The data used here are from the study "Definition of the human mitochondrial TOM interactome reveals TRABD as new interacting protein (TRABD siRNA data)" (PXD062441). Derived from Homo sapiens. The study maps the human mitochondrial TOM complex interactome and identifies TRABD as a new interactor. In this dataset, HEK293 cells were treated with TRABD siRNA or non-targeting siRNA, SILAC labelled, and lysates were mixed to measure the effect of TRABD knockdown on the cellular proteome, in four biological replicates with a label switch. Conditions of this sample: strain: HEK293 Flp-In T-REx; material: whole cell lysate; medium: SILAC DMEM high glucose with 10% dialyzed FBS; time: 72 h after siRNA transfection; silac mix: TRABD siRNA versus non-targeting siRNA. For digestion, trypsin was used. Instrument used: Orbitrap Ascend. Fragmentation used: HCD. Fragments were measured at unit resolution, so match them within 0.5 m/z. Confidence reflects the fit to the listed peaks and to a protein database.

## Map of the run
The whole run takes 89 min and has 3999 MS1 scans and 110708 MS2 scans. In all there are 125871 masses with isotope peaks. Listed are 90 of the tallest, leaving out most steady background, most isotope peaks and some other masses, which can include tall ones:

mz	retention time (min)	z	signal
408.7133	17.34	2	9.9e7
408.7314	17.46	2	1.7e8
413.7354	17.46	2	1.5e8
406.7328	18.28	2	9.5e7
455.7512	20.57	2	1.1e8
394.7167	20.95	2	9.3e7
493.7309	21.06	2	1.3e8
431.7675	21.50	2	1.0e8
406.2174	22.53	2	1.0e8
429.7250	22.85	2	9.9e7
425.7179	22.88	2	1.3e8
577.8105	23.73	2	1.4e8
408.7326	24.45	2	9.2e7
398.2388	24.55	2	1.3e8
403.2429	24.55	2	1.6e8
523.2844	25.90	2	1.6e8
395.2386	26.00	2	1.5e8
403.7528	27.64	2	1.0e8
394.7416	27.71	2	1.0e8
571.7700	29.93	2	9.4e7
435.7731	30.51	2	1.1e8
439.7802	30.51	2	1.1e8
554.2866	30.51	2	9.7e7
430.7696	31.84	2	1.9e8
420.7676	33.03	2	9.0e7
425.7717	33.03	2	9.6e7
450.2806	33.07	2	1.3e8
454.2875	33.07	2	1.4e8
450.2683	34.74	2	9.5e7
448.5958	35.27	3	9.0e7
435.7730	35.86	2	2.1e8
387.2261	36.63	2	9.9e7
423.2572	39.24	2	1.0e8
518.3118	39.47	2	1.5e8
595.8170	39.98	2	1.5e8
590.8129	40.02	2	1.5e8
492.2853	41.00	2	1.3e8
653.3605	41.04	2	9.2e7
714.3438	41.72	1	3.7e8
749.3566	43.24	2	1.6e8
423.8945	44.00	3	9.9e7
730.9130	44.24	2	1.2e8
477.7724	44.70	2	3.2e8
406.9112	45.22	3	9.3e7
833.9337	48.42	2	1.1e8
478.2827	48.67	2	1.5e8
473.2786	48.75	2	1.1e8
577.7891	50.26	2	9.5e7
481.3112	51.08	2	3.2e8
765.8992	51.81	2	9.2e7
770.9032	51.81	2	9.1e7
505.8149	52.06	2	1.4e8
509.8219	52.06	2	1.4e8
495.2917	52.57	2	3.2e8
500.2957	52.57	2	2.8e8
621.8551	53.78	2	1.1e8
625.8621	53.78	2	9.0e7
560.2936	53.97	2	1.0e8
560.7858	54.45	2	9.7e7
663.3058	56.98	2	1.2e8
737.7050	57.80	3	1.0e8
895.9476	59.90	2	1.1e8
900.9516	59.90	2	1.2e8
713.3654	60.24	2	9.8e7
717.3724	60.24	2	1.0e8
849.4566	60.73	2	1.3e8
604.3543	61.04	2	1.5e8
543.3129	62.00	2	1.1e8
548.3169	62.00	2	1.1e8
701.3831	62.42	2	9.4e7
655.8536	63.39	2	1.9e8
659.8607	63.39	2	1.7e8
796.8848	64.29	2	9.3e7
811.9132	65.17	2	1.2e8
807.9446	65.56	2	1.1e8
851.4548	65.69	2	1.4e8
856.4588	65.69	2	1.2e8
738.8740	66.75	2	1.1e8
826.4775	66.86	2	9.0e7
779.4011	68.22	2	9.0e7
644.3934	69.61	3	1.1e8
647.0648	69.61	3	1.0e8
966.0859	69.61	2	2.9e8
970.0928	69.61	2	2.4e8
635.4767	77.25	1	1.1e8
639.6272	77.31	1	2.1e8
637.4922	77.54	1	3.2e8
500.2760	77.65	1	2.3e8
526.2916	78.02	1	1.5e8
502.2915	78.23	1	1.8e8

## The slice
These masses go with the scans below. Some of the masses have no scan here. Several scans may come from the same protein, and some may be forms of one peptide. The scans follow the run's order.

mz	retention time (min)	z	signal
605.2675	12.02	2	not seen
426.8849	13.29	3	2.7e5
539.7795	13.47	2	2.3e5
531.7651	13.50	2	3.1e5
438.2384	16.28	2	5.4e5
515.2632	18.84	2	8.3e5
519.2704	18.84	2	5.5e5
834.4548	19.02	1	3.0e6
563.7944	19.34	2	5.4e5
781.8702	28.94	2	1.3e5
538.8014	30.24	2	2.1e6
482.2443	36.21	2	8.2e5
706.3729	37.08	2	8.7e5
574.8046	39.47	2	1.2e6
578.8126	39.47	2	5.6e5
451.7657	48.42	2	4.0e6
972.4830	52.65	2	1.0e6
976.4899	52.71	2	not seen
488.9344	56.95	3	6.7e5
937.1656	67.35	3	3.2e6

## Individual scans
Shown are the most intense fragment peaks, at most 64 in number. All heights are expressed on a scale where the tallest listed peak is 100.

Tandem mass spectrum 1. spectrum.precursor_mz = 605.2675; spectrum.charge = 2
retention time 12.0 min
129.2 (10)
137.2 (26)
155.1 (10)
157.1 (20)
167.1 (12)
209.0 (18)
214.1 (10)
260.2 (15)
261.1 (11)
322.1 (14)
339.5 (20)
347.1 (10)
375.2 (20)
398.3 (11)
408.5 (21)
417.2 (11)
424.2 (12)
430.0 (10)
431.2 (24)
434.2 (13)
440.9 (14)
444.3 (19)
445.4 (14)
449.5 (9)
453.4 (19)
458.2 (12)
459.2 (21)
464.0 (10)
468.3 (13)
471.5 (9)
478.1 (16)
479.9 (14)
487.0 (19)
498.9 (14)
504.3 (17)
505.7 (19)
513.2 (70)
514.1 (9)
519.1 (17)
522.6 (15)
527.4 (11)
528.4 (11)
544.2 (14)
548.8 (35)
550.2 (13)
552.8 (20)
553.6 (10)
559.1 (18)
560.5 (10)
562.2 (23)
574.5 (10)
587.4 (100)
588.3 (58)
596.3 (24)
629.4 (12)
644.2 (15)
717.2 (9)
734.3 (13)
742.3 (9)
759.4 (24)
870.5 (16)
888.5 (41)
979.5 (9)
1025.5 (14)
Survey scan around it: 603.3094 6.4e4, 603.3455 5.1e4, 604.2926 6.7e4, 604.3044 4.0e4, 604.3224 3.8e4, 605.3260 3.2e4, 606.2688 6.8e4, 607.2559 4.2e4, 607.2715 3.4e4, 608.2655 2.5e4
Peptide: LAHEDAEC(cam)EK(+8)
Assignment confidence: 0.99
Close rivals: none close
Protein: ATP-binding cassette sub-family F member 2 (ABCF2, Q9UG63)
Peak identities:
y1: 155.1
y3: 444.3
y5: 644.2
y6: 759.4
y7: 888.5
y8: 1025.5
y8^2: 513.2
y9^2: 548.8
b3: 322.1
y1-H2O: 137.2
y6-NH3: 742.3
y7-H2O: 870.5
b2-H2O: 167.1
a2: 157.1
parent-H2O^2: 596.3

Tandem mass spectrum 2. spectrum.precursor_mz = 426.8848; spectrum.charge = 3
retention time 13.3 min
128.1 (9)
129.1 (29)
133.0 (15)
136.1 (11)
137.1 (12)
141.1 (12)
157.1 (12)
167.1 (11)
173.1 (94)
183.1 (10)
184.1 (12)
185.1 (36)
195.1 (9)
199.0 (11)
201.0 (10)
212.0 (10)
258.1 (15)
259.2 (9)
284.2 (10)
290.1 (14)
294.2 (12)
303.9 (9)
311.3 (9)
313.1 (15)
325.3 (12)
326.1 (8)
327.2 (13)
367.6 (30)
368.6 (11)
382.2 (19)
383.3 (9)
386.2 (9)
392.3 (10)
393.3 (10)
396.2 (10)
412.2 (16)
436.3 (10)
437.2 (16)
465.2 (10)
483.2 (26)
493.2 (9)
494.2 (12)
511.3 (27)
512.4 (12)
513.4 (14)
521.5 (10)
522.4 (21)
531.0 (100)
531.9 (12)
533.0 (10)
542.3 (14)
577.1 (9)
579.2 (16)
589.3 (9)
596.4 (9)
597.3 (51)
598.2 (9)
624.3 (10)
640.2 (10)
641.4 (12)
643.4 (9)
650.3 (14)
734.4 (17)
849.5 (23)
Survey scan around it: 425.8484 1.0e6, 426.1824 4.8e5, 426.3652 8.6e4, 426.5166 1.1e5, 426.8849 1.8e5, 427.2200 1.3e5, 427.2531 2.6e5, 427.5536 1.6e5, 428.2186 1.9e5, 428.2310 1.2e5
Peptide: TVQTDHNAVQR(+10)
Assignment confidence: 0.99
Close rivals: none close
Protein: AP-1 complex subunit gamma-1 (AP1G1, O43747)
Peak identities:
y1: 185.1
y2: 313.1
y4: 483.2
y5: 597.3
y6: 734.4
y7: 849.5
y10^2: 589.3
y1-H2O: 167.1
y9-H2O^2: 531.0
a2: 173.1
y3 or b4-H2O: 412.2
y5+i: 598.2

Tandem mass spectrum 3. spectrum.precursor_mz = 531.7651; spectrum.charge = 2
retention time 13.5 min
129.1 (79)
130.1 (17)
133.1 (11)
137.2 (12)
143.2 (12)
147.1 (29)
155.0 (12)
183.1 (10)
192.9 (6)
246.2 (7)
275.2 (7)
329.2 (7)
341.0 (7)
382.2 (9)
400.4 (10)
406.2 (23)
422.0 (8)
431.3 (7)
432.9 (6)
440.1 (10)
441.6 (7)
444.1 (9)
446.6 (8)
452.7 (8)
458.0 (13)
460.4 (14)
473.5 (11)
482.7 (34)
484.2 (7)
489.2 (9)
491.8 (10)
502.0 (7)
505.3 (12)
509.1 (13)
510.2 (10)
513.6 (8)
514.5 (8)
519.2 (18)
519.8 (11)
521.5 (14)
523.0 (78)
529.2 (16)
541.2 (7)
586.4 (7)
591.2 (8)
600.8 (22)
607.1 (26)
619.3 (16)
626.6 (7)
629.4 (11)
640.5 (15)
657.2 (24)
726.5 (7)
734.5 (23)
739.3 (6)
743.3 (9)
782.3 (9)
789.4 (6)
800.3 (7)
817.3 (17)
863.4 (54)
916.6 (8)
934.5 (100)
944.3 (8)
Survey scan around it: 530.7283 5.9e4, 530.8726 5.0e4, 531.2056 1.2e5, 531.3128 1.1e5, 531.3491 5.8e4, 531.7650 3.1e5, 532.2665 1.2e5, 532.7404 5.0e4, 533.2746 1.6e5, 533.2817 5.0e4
Peptide: KAEDNVC(cam)VK
Assignment confidence: 0.99
Close rivals: none close
Protein: Proliferation marker protein Ki-67 (MKI67, P46013)
Peak identities:
y1: 147.1
y2: 246.2
y3: 406.2
y4: 505.3
y5: 619.3
y6: 734.5
y7: 863.4
y8: 934.5
b3: 329.2
b4: 444.1
b6: 657.2
b7: 817.3
y1-H2O: 129.1
b2-NH3: 183.1
b5-NH3: 541.2
b7-NH3: 800.3
a6: 629.4
a7: 789.4
parent-H2O^2: 523.0

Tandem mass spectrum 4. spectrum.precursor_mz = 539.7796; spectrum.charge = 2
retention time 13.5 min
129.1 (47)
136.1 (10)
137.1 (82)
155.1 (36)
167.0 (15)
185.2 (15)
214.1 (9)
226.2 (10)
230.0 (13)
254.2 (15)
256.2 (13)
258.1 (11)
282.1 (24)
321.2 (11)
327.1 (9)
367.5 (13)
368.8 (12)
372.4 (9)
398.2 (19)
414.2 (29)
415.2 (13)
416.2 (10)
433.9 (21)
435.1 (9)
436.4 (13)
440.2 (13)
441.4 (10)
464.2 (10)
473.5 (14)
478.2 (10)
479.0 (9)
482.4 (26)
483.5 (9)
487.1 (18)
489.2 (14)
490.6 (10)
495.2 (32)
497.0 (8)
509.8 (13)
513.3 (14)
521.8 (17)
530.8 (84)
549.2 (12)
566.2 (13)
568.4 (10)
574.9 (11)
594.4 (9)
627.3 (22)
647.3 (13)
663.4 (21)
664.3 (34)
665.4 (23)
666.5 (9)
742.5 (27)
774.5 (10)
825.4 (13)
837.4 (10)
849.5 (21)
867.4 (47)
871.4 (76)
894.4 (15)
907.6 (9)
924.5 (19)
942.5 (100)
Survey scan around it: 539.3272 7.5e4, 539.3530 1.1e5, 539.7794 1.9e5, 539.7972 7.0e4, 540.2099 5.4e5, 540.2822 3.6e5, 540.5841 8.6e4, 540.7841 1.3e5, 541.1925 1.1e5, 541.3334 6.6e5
Peptide: K(+8)AEDNVC(cam)VK(+8)
Assignment confidence: 0.99
Close rivals: none close
Protein: Proliferation marker protein Ki-67 (MKI67, P46013)
Peak identities:
y1: 155.1
y2: 254.2
y3: 414.2
y4: 513.3
y5: 627.3
y6: 742.5
y7: 871.4
y7^2: 436.4
y8: 942.5
b5: 566.2
b7: 825.4
b8: 924.5
y1-H2O: 137.1
b5-NH3: 549.2
b6-H2O: 647.3
parent-H2O^2: 530.8

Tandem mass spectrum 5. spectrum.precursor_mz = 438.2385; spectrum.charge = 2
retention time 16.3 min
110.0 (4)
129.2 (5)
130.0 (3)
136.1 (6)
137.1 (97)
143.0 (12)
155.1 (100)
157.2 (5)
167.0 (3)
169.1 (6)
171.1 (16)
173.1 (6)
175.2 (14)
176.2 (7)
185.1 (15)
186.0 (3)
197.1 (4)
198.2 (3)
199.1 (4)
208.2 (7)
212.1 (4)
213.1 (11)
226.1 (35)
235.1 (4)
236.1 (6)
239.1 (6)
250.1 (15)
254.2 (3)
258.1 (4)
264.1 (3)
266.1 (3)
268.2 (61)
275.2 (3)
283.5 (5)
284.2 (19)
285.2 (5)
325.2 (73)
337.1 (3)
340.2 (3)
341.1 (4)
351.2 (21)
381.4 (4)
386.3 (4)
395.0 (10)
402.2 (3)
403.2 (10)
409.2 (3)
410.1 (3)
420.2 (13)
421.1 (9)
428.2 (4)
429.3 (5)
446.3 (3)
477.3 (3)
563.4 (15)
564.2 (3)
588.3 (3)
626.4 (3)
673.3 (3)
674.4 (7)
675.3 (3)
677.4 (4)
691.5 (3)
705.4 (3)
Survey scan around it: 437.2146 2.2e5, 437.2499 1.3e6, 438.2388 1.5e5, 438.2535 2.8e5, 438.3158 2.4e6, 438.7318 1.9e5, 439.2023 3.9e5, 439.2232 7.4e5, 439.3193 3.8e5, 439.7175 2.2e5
Peptide: SPQPDPVK(+8)
Assignment confidence: 0.99
Close rivals: none close
Protein: Proliferation marker protein Ki-67 (MKI67, P46013)
Peak identities:
y1: 155.1
y2: 254.2
y3: 351.2
y5: 563.4
y6: 691.5
y7^2: 395.0
b2: 185.1
b4: 410.1
y1-H2O: 137.1
y6-H2O: 673.3
y6-NH3: 674.4
b2-H2O: 167.0
a2: 157.2
y5+i: 564.2
y6-NH3+i: 675.3

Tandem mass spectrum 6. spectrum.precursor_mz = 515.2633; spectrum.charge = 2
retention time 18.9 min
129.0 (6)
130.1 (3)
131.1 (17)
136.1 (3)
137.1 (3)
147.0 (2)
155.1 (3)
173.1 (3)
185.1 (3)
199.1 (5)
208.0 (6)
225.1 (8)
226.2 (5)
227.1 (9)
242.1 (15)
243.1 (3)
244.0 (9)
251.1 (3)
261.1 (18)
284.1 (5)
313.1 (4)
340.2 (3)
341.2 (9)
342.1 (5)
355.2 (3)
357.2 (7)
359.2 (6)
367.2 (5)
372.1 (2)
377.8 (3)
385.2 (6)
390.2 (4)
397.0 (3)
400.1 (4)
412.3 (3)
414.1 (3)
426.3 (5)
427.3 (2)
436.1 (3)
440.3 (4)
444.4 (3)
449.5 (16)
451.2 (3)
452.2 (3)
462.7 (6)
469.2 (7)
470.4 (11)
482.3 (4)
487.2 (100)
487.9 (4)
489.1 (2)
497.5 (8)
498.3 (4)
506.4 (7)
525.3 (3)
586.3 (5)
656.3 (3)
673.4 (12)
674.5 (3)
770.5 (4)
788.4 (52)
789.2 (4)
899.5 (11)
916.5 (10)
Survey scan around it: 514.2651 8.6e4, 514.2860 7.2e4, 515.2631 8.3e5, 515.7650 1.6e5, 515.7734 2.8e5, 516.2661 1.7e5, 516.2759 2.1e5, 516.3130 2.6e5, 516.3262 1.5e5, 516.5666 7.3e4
Peptide: LQDSVPENK
Assignment confidence: 0.99
Close rivals: none close
Protein: Proliferation marker protein Ki-67 (MKI67, P46013)
Peak identities:
y1: 147.0
y2: 261.1
y3: 390.2
y4: 487.2
y5: 586.3
y6: 673.4
y7: 788.4
y8: 916.5
b2: 242.1
b3: 357.2
y4-H2O: 469.2
y6-NH3: 656.3
y8-NH3: 899.5
b2-NH3: 225.1
b3-NH3: 340.2
b5-H2O: 525.3
y4^2 or y2-NH3: 244.0
y6+i: 674.5
y7+i: 789.2

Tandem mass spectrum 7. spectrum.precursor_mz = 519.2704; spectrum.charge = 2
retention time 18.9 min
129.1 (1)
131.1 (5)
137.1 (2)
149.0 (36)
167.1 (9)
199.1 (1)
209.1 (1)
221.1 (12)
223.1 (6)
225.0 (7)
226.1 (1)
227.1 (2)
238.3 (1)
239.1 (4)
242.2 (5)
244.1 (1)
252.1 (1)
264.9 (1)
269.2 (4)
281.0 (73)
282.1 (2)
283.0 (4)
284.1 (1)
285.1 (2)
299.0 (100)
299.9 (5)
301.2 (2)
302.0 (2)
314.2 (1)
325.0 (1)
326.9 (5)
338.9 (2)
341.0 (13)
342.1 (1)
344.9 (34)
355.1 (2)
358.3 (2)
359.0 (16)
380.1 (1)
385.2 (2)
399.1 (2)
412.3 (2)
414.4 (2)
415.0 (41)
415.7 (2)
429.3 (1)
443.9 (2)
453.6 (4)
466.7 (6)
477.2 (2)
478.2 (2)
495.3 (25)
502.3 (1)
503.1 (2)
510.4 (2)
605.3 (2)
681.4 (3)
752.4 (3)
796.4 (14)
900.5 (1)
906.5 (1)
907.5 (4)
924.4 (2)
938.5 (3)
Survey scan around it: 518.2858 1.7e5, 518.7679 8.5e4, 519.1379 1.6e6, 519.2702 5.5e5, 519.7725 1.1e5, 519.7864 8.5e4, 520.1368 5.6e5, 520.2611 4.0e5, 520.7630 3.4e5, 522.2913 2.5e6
Relative to scan 6, this peptide measures about 8.01 Da heavier. Shared peaks include scan 6's b2. Shifted by that mass: scan 6's y2 to 269.2, y4 to 495.3, y6 to 681.4, y7 to 796.4.
Peptide: LQDSVPENK(+8)
Assignment confidence: 0.99
Close rivals: none close
Protein: Proliferation marker protein Ki-67 (MKI67, P46013)
Peak identities:
y2: 269.2
y4: 495.3
y6: 681.4
y6^2: 341.0
y7: 796.4
b2: 242.2
y1-H2O: 137.1
y4-H2O^2: 239.1
y8-NH3: 907.5
b2-NH3: 225.0
b7-NH3: 752.4

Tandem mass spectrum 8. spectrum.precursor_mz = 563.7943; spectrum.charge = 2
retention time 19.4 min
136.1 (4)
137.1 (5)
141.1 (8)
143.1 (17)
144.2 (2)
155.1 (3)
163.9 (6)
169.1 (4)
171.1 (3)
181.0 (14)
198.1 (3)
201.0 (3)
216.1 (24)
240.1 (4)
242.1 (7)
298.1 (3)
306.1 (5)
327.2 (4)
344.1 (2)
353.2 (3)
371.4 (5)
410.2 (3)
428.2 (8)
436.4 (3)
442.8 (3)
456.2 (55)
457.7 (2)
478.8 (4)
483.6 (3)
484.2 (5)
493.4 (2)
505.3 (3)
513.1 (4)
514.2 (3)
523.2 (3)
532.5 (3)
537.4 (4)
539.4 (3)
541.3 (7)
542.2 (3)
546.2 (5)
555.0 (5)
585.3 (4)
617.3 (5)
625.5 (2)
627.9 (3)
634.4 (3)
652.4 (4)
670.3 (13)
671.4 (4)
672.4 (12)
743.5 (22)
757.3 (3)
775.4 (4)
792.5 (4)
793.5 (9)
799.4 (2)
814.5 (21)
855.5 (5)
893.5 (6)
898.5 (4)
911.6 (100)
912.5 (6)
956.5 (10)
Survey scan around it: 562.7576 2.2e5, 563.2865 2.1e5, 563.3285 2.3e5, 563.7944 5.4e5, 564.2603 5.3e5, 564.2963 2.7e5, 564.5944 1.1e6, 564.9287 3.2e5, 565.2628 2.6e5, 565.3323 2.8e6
Peptide: SQPAASTLESK(+8)
Assignment confidence: 0.99
Close rivals: none close
Protein: Proliferation marker protein Ki-67 (MKI67, P46013)
Peak identities:
y1: 155.1
y3: 371.4
y4: 484.2
y5: 585.3
y6: 672.4
y7: 743.5
y8: 814.5
y9: 911.6
y9^2: 456.2
b2: 216.1
y1-H2O: 137.1
y9-H2O: 893.5
b2-H2O: 198.1
y9+i: 912.5

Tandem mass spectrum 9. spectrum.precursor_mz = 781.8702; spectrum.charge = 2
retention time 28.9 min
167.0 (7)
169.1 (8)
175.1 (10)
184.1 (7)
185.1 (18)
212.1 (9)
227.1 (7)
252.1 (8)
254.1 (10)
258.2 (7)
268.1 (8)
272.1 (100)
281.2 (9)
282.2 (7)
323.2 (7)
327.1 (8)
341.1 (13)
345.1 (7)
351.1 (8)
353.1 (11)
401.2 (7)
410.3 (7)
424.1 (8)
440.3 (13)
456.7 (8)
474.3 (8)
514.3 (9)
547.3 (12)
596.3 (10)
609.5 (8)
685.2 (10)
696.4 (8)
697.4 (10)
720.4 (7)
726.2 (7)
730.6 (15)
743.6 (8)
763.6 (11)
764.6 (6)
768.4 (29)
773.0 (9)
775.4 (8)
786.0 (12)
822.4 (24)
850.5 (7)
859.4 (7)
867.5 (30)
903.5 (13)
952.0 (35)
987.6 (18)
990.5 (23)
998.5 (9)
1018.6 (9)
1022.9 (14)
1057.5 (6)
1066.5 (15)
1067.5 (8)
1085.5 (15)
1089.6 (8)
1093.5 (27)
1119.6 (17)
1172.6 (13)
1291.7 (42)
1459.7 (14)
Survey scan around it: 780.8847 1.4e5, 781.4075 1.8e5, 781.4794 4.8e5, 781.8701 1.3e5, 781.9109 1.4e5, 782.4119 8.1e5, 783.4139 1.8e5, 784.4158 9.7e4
Peptide: TSTTSSMVASAEQPR(+10)
Assignment confidence: 0.99
Close rivals: none close
Protein: Protein phosphatase inhibitor 2 family member B (PPP1R2B, Q6NXS1) (or a close relative)
Peak identities:
y1: 185.1
y2: 282.2
y3: 410.3
y6: 697.4
y7: 768.4
y8: 867.5
y9: 998.5
y10: 1085.5
y11: 1172.6
b7: 696.4
y1-H2O: 167.0
y8-NH3: 850.5
b3-H2O: 272.1
b6-H2O: 547.3
parent-H2O^2: 773.0

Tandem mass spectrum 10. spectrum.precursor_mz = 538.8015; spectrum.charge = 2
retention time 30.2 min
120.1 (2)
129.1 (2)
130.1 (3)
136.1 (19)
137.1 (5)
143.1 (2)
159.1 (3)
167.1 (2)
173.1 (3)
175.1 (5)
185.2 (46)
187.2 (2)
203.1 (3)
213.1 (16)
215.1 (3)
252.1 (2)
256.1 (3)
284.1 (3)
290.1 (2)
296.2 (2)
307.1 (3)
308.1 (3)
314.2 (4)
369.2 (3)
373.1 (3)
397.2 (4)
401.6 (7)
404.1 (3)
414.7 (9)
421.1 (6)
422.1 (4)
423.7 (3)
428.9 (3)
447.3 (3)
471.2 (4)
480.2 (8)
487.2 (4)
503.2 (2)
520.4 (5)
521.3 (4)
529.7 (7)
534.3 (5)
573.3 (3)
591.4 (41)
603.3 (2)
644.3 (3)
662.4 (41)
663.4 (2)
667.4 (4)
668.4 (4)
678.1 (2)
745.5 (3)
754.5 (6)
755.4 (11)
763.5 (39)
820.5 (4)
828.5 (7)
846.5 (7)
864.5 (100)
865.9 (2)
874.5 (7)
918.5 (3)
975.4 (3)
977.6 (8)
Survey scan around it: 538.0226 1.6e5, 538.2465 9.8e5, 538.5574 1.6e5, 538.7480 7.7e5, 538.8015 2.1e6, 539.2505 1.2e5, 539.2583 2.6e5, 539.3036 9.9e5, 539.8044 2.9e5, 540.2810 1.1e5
Peptide: VLTTAGSYVR(+10)
Assignment confidence: 0.99
Close rivals: none close
Protein: AP-1 complex subunit gamma-1 (AP1G1, O43747)
Peak identities:
y2: 284.1
y3: 447.3
y4: 534.3
y5: 591.4
y6: 662.4
y7: 763.5
y8: 864.5
y9: 977.6
b2: 213.1
b3: 314.2
y5-H2O: 573.3
y6-H2O: 644.3
y7-H2O: 745.5
y8-H2O: 846.5
y9-H2O^2: 480.2
b4-H2O: 397.2
b9-H2O: 874.5
y1 or a2: 185.2
imm(Y): 136.1
y6+i: 663.4

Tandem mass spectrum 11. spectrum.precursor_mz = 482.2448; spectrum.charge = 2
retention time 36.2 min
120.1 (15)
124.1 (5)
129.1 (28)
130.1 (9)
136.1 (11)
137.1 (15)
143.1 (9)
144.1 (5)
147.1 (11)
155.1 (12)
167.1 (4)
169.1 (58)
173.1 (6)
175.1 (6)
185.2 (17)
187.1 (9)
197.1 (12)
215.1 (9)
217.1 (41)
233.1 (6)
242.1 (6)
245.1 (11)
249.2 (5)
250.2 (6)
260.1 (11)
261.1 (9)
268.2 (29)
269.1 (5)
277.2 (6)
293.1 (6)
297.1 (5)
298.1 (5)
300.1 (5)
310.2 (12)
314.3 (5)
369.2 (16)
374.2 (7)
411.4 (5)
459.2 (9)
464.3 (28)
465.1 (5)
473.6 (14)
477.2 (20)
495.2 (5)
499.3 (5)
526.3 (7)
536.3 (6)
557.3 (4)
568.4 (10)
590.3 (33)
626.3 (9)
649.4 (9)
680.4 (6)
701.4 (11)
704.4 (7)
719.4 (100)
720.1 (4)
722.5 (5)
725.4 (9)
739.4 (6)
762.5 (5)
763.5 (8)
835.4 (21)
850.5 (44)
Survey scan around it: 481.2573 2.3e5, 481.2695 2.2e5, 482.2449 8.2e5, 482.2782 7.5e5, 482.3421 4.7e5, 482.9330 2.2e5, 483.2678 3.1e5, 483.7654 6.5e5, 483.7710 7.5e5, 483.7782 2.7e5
Peptide: LMELYER(+10)
Assignment confidence: 0.99
Close rivals: none close
Protein: ATP-binding cassette sub-family F member 2 (ABCF2, Q9UG63)
Peak identities:
y1: 185.2
y2: 314.3
y3: 477.2
y4: 590.3
y5: 719.4
y6: 850.5
b2: 245.1
b3: 374.2
y1-H2O: 167.1
y2-NH3: 297.1
y5-H2O: 701.4
a2: 217.1
y3-H2O or a4: 459.2
imm(Y): 136.1

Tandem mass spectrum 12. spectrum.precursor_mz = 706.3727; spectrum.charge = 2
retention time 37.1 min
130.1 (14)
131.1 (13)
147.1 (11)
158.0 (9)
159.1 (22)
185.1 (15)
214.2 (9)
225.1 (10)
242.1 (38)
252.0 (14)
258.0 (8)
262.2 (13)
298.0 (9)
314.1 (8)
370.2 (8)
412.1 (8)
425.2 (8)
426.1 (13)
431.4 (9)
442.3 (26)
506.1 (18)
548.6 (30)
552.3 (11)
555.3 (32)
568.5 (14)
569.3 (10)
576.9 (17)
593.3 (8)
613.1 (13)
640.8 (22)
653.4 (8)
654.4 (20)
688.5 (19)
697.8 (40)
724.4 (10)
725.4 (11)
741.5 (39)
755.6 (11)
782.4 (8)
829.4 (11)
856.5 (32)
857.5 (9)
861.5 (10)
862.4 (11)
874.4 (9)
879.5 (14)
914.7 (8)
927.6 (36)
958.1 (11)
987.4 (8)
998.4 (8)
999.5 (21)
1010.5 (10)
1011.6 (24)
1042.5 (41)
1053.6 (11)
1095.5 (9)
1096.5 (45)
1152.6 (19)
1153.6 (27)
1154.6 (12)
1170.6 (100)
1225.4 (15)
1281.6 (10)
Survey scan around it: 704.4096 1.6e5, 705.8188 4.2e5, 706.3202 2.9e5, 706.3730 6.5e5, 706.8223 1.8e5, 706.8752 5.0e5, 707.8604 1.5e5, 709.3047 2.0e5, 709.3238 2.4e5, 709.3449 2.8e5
Peptide: IQQDADSVITVGR(+10)
Assignment confidence: 0.99
Close rivals: none close
Protein: Golgi resident protein GCP60 (ACBD3, Q9H3P7)
Peak identities:
y1: 185.1
y4: 442.3
y5: 555.3
y6: 654.4
y7: 741.5
y8: 856.5
y9: 927.6
y10: 1042.5
y11: 1170.6
b3: 370.2
y4-NH3: 425.2
y12-NH3: 1281.6
b10-H2O: 1053.6
a2: 214.2
a8: 829.4
b2-NH3 or y2-NH3: 225.1
y2 or b2: 242.1
b11-H2O or y11-H2O: 1152.6
b11-NH3 or y11-NH3: 1153.6
parent-H2O^2: 697.8
y8+i: 857.5

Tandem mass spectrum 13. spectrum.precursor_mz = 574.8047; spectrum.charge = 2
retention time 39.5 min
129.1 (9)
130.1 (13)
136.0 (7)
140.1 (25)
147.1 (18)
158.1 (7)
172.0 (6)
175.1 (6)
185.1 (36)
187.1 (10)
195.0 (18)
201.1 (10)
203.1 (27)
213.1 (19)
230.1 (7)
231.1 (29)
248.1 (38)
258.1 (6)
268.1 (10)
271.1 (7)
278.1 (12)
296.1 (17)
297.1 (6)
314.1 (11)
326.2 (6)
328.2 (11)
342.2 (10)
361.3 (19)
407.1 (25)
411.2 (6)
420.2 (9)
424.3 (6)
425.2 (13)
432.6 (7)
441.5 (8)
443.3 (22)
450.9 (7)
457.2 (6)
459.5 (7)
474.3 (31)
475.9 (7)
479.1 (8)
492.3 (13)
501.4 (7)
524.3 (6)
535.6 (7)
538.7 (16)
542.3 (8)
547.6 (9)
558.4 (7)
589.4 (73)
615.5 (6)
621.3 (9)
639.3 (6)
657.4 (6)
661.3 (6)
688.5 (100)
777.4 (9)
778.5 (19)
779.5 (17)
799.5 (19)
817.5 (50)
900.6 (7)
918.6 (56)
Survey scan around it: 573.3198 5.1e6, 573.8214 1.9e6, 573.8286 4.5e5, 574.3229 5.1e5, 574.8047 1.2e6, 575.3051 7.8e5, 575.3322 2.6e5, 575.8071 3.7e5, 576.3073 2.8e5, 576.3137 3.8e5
Peptide: ETTEVDLLTK
Assignment confidence: 0.99
Close rivals: none close
Protein: ATP-binding cassette sub-family F member 2 (ABCF2, Q9UG63)
Peak identities:
y1: 147.1
y2: 248.1
y3: 361.3
y4: 474.3
y5: 589.4
y6: 688.5
y7: 817.5
y8: 918.6
b2: 231.1
y1-H2O: 129.1
y1-NH3: 130.1
y2-H2O: 230.1
y8-H2O: 900.6
b2-H2O: 213.1
b3-H2O: 314.1
b4-H2O: 443.3
b5-H2O: 542.3
b6-H2O: 657.4
a2: 203.1

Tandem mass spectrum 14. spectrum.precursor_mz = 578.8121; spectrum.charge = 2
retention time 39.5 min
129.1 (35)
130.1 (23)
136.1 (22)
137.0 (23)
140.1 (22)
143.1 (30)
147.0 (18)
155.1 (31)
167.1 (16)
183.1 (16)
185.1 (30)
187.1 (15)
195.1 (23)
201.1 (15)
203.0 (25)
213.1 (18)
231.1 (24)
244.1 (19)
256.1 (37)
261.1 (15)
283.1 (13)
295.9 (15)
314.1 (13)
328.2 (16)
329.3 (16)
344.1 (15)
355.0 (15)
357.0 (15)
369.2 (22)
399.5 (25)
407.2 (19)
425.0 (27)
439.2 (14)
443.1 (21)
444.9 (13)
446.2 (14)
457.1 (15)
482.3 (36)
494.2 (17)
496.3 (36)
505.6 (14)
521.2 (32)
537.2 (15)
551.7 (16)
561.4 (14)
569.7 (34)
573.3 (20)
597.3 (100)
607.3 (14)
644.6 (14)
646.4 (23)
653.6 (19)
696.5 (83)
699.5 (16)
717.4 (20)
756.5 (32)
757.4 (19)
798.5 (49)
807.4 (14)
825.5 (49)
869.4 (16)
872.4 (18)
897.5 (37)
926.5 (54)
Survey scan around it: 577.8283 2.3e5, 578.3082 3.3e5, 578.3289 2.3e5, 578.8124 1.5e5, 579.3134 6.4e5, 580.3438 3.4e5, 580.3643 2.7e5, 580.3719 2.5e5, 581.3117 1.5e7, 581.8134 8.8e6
Compared with scan 13, the neutral mass is about 8.01 Da heavier. Shared peaks include that scan's b2. Shifted by that mass: that scan's y1 to 155.1, y2 to 256.1, y3 to 369.2, y4 to 482.3, y5 to 597.3.
Peptide: ETTEVDLLTK(+8)
Assignment confidence: 0.99
Close rivals: none close
Protein: ATP-binding cassette sub-family F member 2 (ABCF2, Q9UG63)
Peak identities:
y1: 155.1
y2: 256.1
y3: 369.2
y4: 482.3
y5: 597.3
y6: 696.5
y7: 825.5
y8: 926.5
b2: 231.1
y7-H2O: 807.4
b2-H2O: 213.1
b3-H2O: 314.1
b4-H2O: 443.1
a2: 203.0
parent-H2O^2: 569.7

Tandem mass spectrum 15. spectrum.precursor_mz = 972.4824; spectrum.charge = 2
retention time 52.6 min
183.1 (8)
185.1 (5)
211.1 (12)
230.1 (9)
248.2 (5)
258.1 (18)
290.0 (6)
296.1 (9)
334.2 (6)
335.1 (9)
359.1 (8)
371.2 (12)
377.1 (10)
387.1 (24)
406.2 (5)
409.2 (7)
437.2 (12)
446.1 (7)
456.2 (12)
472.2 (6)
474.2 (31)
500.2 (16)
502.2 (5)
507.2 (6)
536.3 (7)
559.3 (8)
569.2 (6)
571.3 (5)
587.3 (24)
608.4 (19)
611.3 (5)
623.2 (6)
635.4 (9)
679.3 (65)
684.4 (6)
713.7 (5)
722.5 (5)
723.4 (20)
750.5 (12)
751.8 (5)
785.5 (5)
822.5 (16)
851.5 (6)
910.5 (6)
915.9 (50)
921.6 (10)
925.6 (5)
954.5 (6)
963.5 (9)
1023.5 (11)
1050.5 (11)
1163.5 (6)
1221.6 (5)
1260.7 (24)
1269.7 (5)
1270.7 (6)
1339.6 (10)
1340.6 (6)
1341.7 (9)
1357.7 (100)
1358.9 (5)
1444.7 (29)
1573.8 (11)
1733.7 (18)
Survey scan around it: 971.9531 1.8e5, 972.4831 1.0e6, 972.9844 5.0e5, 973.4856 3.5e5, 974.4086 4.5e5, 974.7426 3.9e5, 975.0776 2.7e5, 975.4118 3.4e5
Peptide: IPC(cam)ESPPLEVVDTTASTK
Assignment confidence: 0.99
Close rivals: none close
Protein: Proliferation marker protein Ki-67 (MKI67, P46013)
Peak identities:
y2: 248.2
y3: 335.1
y4: 406.2
y5: 507.2
y6: 608.4
y7: 723.4
y8: 822.5
y9: 921.6
y10: 1050.5
y11: 1163.5
y12: 1260.7
y13: 1357.7
y13^2: 679.3
y14: 1444.7
y15: 1573.8
y16: 1733.7
y17^2: 915.9
b2: 211.1
b3: 371.2
b4: 500.2
b5: 587.3
b6: 684.4
b9: 1023.5
b11: 1221.6
y2-H2O: 230.1
y13-H2O: 1339.6
b5-H2O: 569.2
a2: 183.1
a4: 472.2
a5: 559.3
parent-H2O^2: 963.5
y13-H2O+i: 1340.6
y13+i: 1358.9

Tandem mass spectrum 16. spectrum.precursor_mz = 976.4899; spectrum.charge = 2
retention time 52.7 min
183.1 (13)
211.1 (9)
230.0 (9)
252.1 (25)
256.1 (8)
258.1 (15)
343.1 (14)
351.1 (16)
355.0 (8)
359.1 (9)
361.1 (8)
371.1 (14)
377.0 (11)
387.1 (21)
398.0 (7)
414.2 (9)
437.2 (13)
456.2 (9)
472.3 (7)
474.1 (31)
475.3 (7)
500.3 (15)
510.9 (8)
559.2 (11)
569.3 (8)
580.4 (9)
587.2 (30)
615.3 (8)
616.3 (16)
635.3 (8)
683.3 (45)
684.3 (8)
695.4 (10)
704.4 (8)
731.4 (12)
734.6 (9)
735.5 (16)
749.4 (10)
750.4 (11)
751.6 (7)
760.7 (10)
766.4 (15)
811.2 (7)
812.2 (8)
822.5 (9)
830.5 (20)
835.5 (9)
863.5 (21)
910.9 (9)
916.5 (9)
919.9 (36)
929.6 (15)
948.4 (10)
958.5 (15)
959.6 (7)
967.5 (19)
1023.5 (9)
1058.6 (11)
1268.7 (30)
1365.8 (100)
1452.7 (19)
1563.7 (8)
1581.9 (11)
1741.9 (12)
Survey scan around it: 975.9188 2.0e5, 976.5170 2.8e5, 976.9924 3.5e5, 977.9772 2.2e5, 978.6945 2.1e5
Relative to scan 15, the neutral mass is about 8.02 Da heavier. Recurring here: that scan's b2, b3, b4, b5, b6 and b9. Shifted by that mass: that scan's y2 to 256.1, y4 to 414.2, y6 to 616.3, y7 to 731.4, y8 to 830.5.
Peptide: IPC(cam)ESPPLEVVDTTASTK(+8)
Assignment confidence: 0.99
Close rivals: none close
Protein: Proliferation marker protein Ki-67 (MKI67, P46013)
Peak identities:
y2: 256.1
y4: 414.2
y6: 616.3
y7: 731.4
y8: 830.5
y9: 929.6
y10: 1058.6
y12: 1268.7
y12^2: 635.3
y13: 1365.8
y13^2: 683.3
y14: 1452.7
y15: 1581.9
y16: 1741.9
y17^2: 919.9
b2: 211.1
b3: 371.1
b4: 500.3
b5: 587.2
b6: 684.3
b9: 1023.5
y9-H2O^2: 456.2
y17-H2O^2: 910.9
b5-H2O: 569.3
a2: 183.1
a4: 472.3
a5: 559.2
y3 or a3: 343.1
parent-H2O^2: 967.5

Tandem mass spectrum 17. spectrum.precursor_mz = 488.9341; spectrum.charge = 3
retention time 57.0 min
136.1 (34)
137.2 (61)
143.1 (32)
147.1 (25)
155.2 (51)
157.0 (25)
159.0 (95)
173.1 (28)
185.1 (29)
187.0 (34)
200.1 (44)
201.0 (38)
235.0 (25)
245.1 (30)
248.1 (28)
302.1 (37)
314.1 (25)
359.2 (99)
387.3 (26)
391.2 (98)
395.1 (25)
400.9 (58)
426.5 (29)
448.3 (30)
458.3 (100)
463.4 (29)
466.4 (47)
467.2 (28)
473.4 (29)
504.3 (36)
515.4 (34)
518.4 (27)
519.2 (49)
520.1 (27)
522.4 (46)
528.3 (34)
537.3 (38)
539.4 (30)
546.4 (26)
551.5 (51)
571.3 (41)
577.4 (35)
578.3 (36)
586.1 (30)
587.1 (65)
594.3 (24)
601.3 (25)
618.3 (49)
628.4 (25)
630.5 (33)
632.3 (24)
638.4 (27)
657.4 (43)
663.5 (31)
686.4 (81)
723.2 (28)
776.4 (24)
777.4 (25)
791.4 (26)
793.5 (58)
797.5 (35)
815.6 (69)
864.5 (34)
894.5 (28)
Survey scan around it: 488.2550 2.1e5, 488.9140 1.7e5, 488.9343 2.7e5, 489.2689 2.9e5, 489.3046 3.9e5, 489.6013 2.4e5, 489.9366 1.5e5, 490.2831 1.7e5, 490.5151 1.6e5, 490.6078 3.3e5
Peptide: EK(+8)AEALEDLVGFK(+8)
Assignment confidence: 0.99
Close rivals: none close
Protein: Proliferation marker protein Ki-67 (MKI67, P46013)
Peak identities:
y1: 155.2
y2: 302.1
y3: 359.2
y4: 458.3
y5: 571.3
y6: 686.4
y7: 815.6
b4: 466.4
b5: 537.3
b8: 894.5
b9^2: 504.3
y1-H2O: 137.2
b2-H2O: 248.1

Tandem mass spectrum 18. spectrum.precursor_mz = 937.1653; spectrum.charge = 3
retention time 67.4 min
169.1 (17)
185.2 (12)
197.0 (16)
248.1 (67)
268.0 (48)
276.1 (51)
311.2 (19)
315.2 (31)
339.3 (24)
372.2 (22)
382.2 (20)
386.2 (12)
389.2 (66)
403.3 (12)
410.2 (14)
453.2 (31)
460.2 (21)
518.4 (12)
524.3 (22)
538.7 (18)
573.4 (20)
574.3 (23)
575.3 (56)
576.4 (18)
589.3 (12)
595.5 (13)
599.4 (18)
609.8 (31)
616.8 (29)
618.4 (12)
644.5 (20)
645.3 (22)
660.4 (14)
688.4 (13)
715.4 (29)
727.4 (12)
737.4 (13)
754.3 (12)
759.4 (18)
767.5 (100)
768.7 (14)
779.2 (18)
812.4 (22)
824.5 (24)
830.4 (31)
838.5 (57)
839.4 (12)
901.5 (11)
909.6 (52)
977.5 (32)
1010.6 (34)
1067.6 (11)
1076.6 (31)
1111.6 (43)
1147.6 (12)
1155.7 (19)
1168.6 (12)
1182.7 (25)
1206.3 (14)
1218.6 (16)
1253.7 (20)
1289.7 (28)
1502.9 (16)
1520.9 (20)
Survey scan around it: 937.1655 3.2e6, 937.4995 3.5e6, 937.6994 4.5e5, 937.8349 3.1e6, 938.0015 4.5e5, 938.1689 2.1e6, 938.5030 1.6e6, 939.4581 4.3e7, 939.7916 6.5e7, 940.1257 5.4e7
Peptide: unknown

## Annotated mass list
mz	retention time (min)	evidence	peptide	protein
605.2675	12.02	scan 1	LAHEDAEC(cam)EK(+8)	ABCF2
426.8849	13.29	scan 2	TVQTDHNAVQR(+10)	AP1G1
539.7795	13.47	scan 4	K(+8)AEDNVC(cam)VK(+8)	MKI67
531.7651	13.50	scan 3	KAEDNVC(cam)VK	MKI67
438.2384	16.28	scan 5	SPQPDPVK(+8)	MKI67
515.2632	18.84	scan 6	LQDSVPENK	MKI67
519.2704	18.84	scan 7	LQDSVPENK(+8)	MKI67
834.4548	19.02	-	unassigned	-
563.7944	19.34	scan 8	SQPAASTLESK(+8)	MKI67
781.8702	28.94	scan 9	TSTTSSMVASAEQPR(+10)	PPP1R2B (or a close relative)
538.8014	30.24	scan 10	VLTTAGSYVR(+10)	AP1G1
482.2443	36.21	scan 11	LMELYER(+10)	ABCF2
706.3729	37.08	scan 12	IQQDADSVITVGR(+10)	ACBD3
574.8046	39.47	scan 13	ETTEVDLLTK	ABCF2
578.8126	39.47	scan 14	ETTEVDLLTK(+8)	ABCF2
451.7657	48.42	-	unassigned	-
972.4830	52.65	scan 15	IPC(cam)ESPPLEVVDTTASTK	MKI67
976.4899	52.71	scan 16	IPC(cam)ESPPLEVVDTTASTK(+8)	MKI67
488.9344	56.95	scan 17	EK(+8)AEALEDLVGFK(+8)	MKI67
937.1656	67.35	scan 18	unassigned	-

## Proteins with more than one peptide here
- Scans 1, 11, 13 and 14: 3 peptides of ATP-binding cassette sub-family F member 2 (ABCF2, Q9UG63). These scans cover residues 49-58 and 179-195 of its 623 residues.
- Scans 2 and 10: 2 peptides of AP-1 complex subunit gamma-1 (AP1G1, O43747). These scans cover residues 335-345 and 425-434 of its 822 residues.
- Scans 3, 4, 5, 6, 7, 8, 15, 16 and 17: 6 peptides of Proliferation marker protein Ki-67 (MKI67, P46013). These scans cover residues 1983-1990, 2429-2441, 2704-2721, 3079-3087, 3207-3217 and 3235-3243 of its 3256 residues.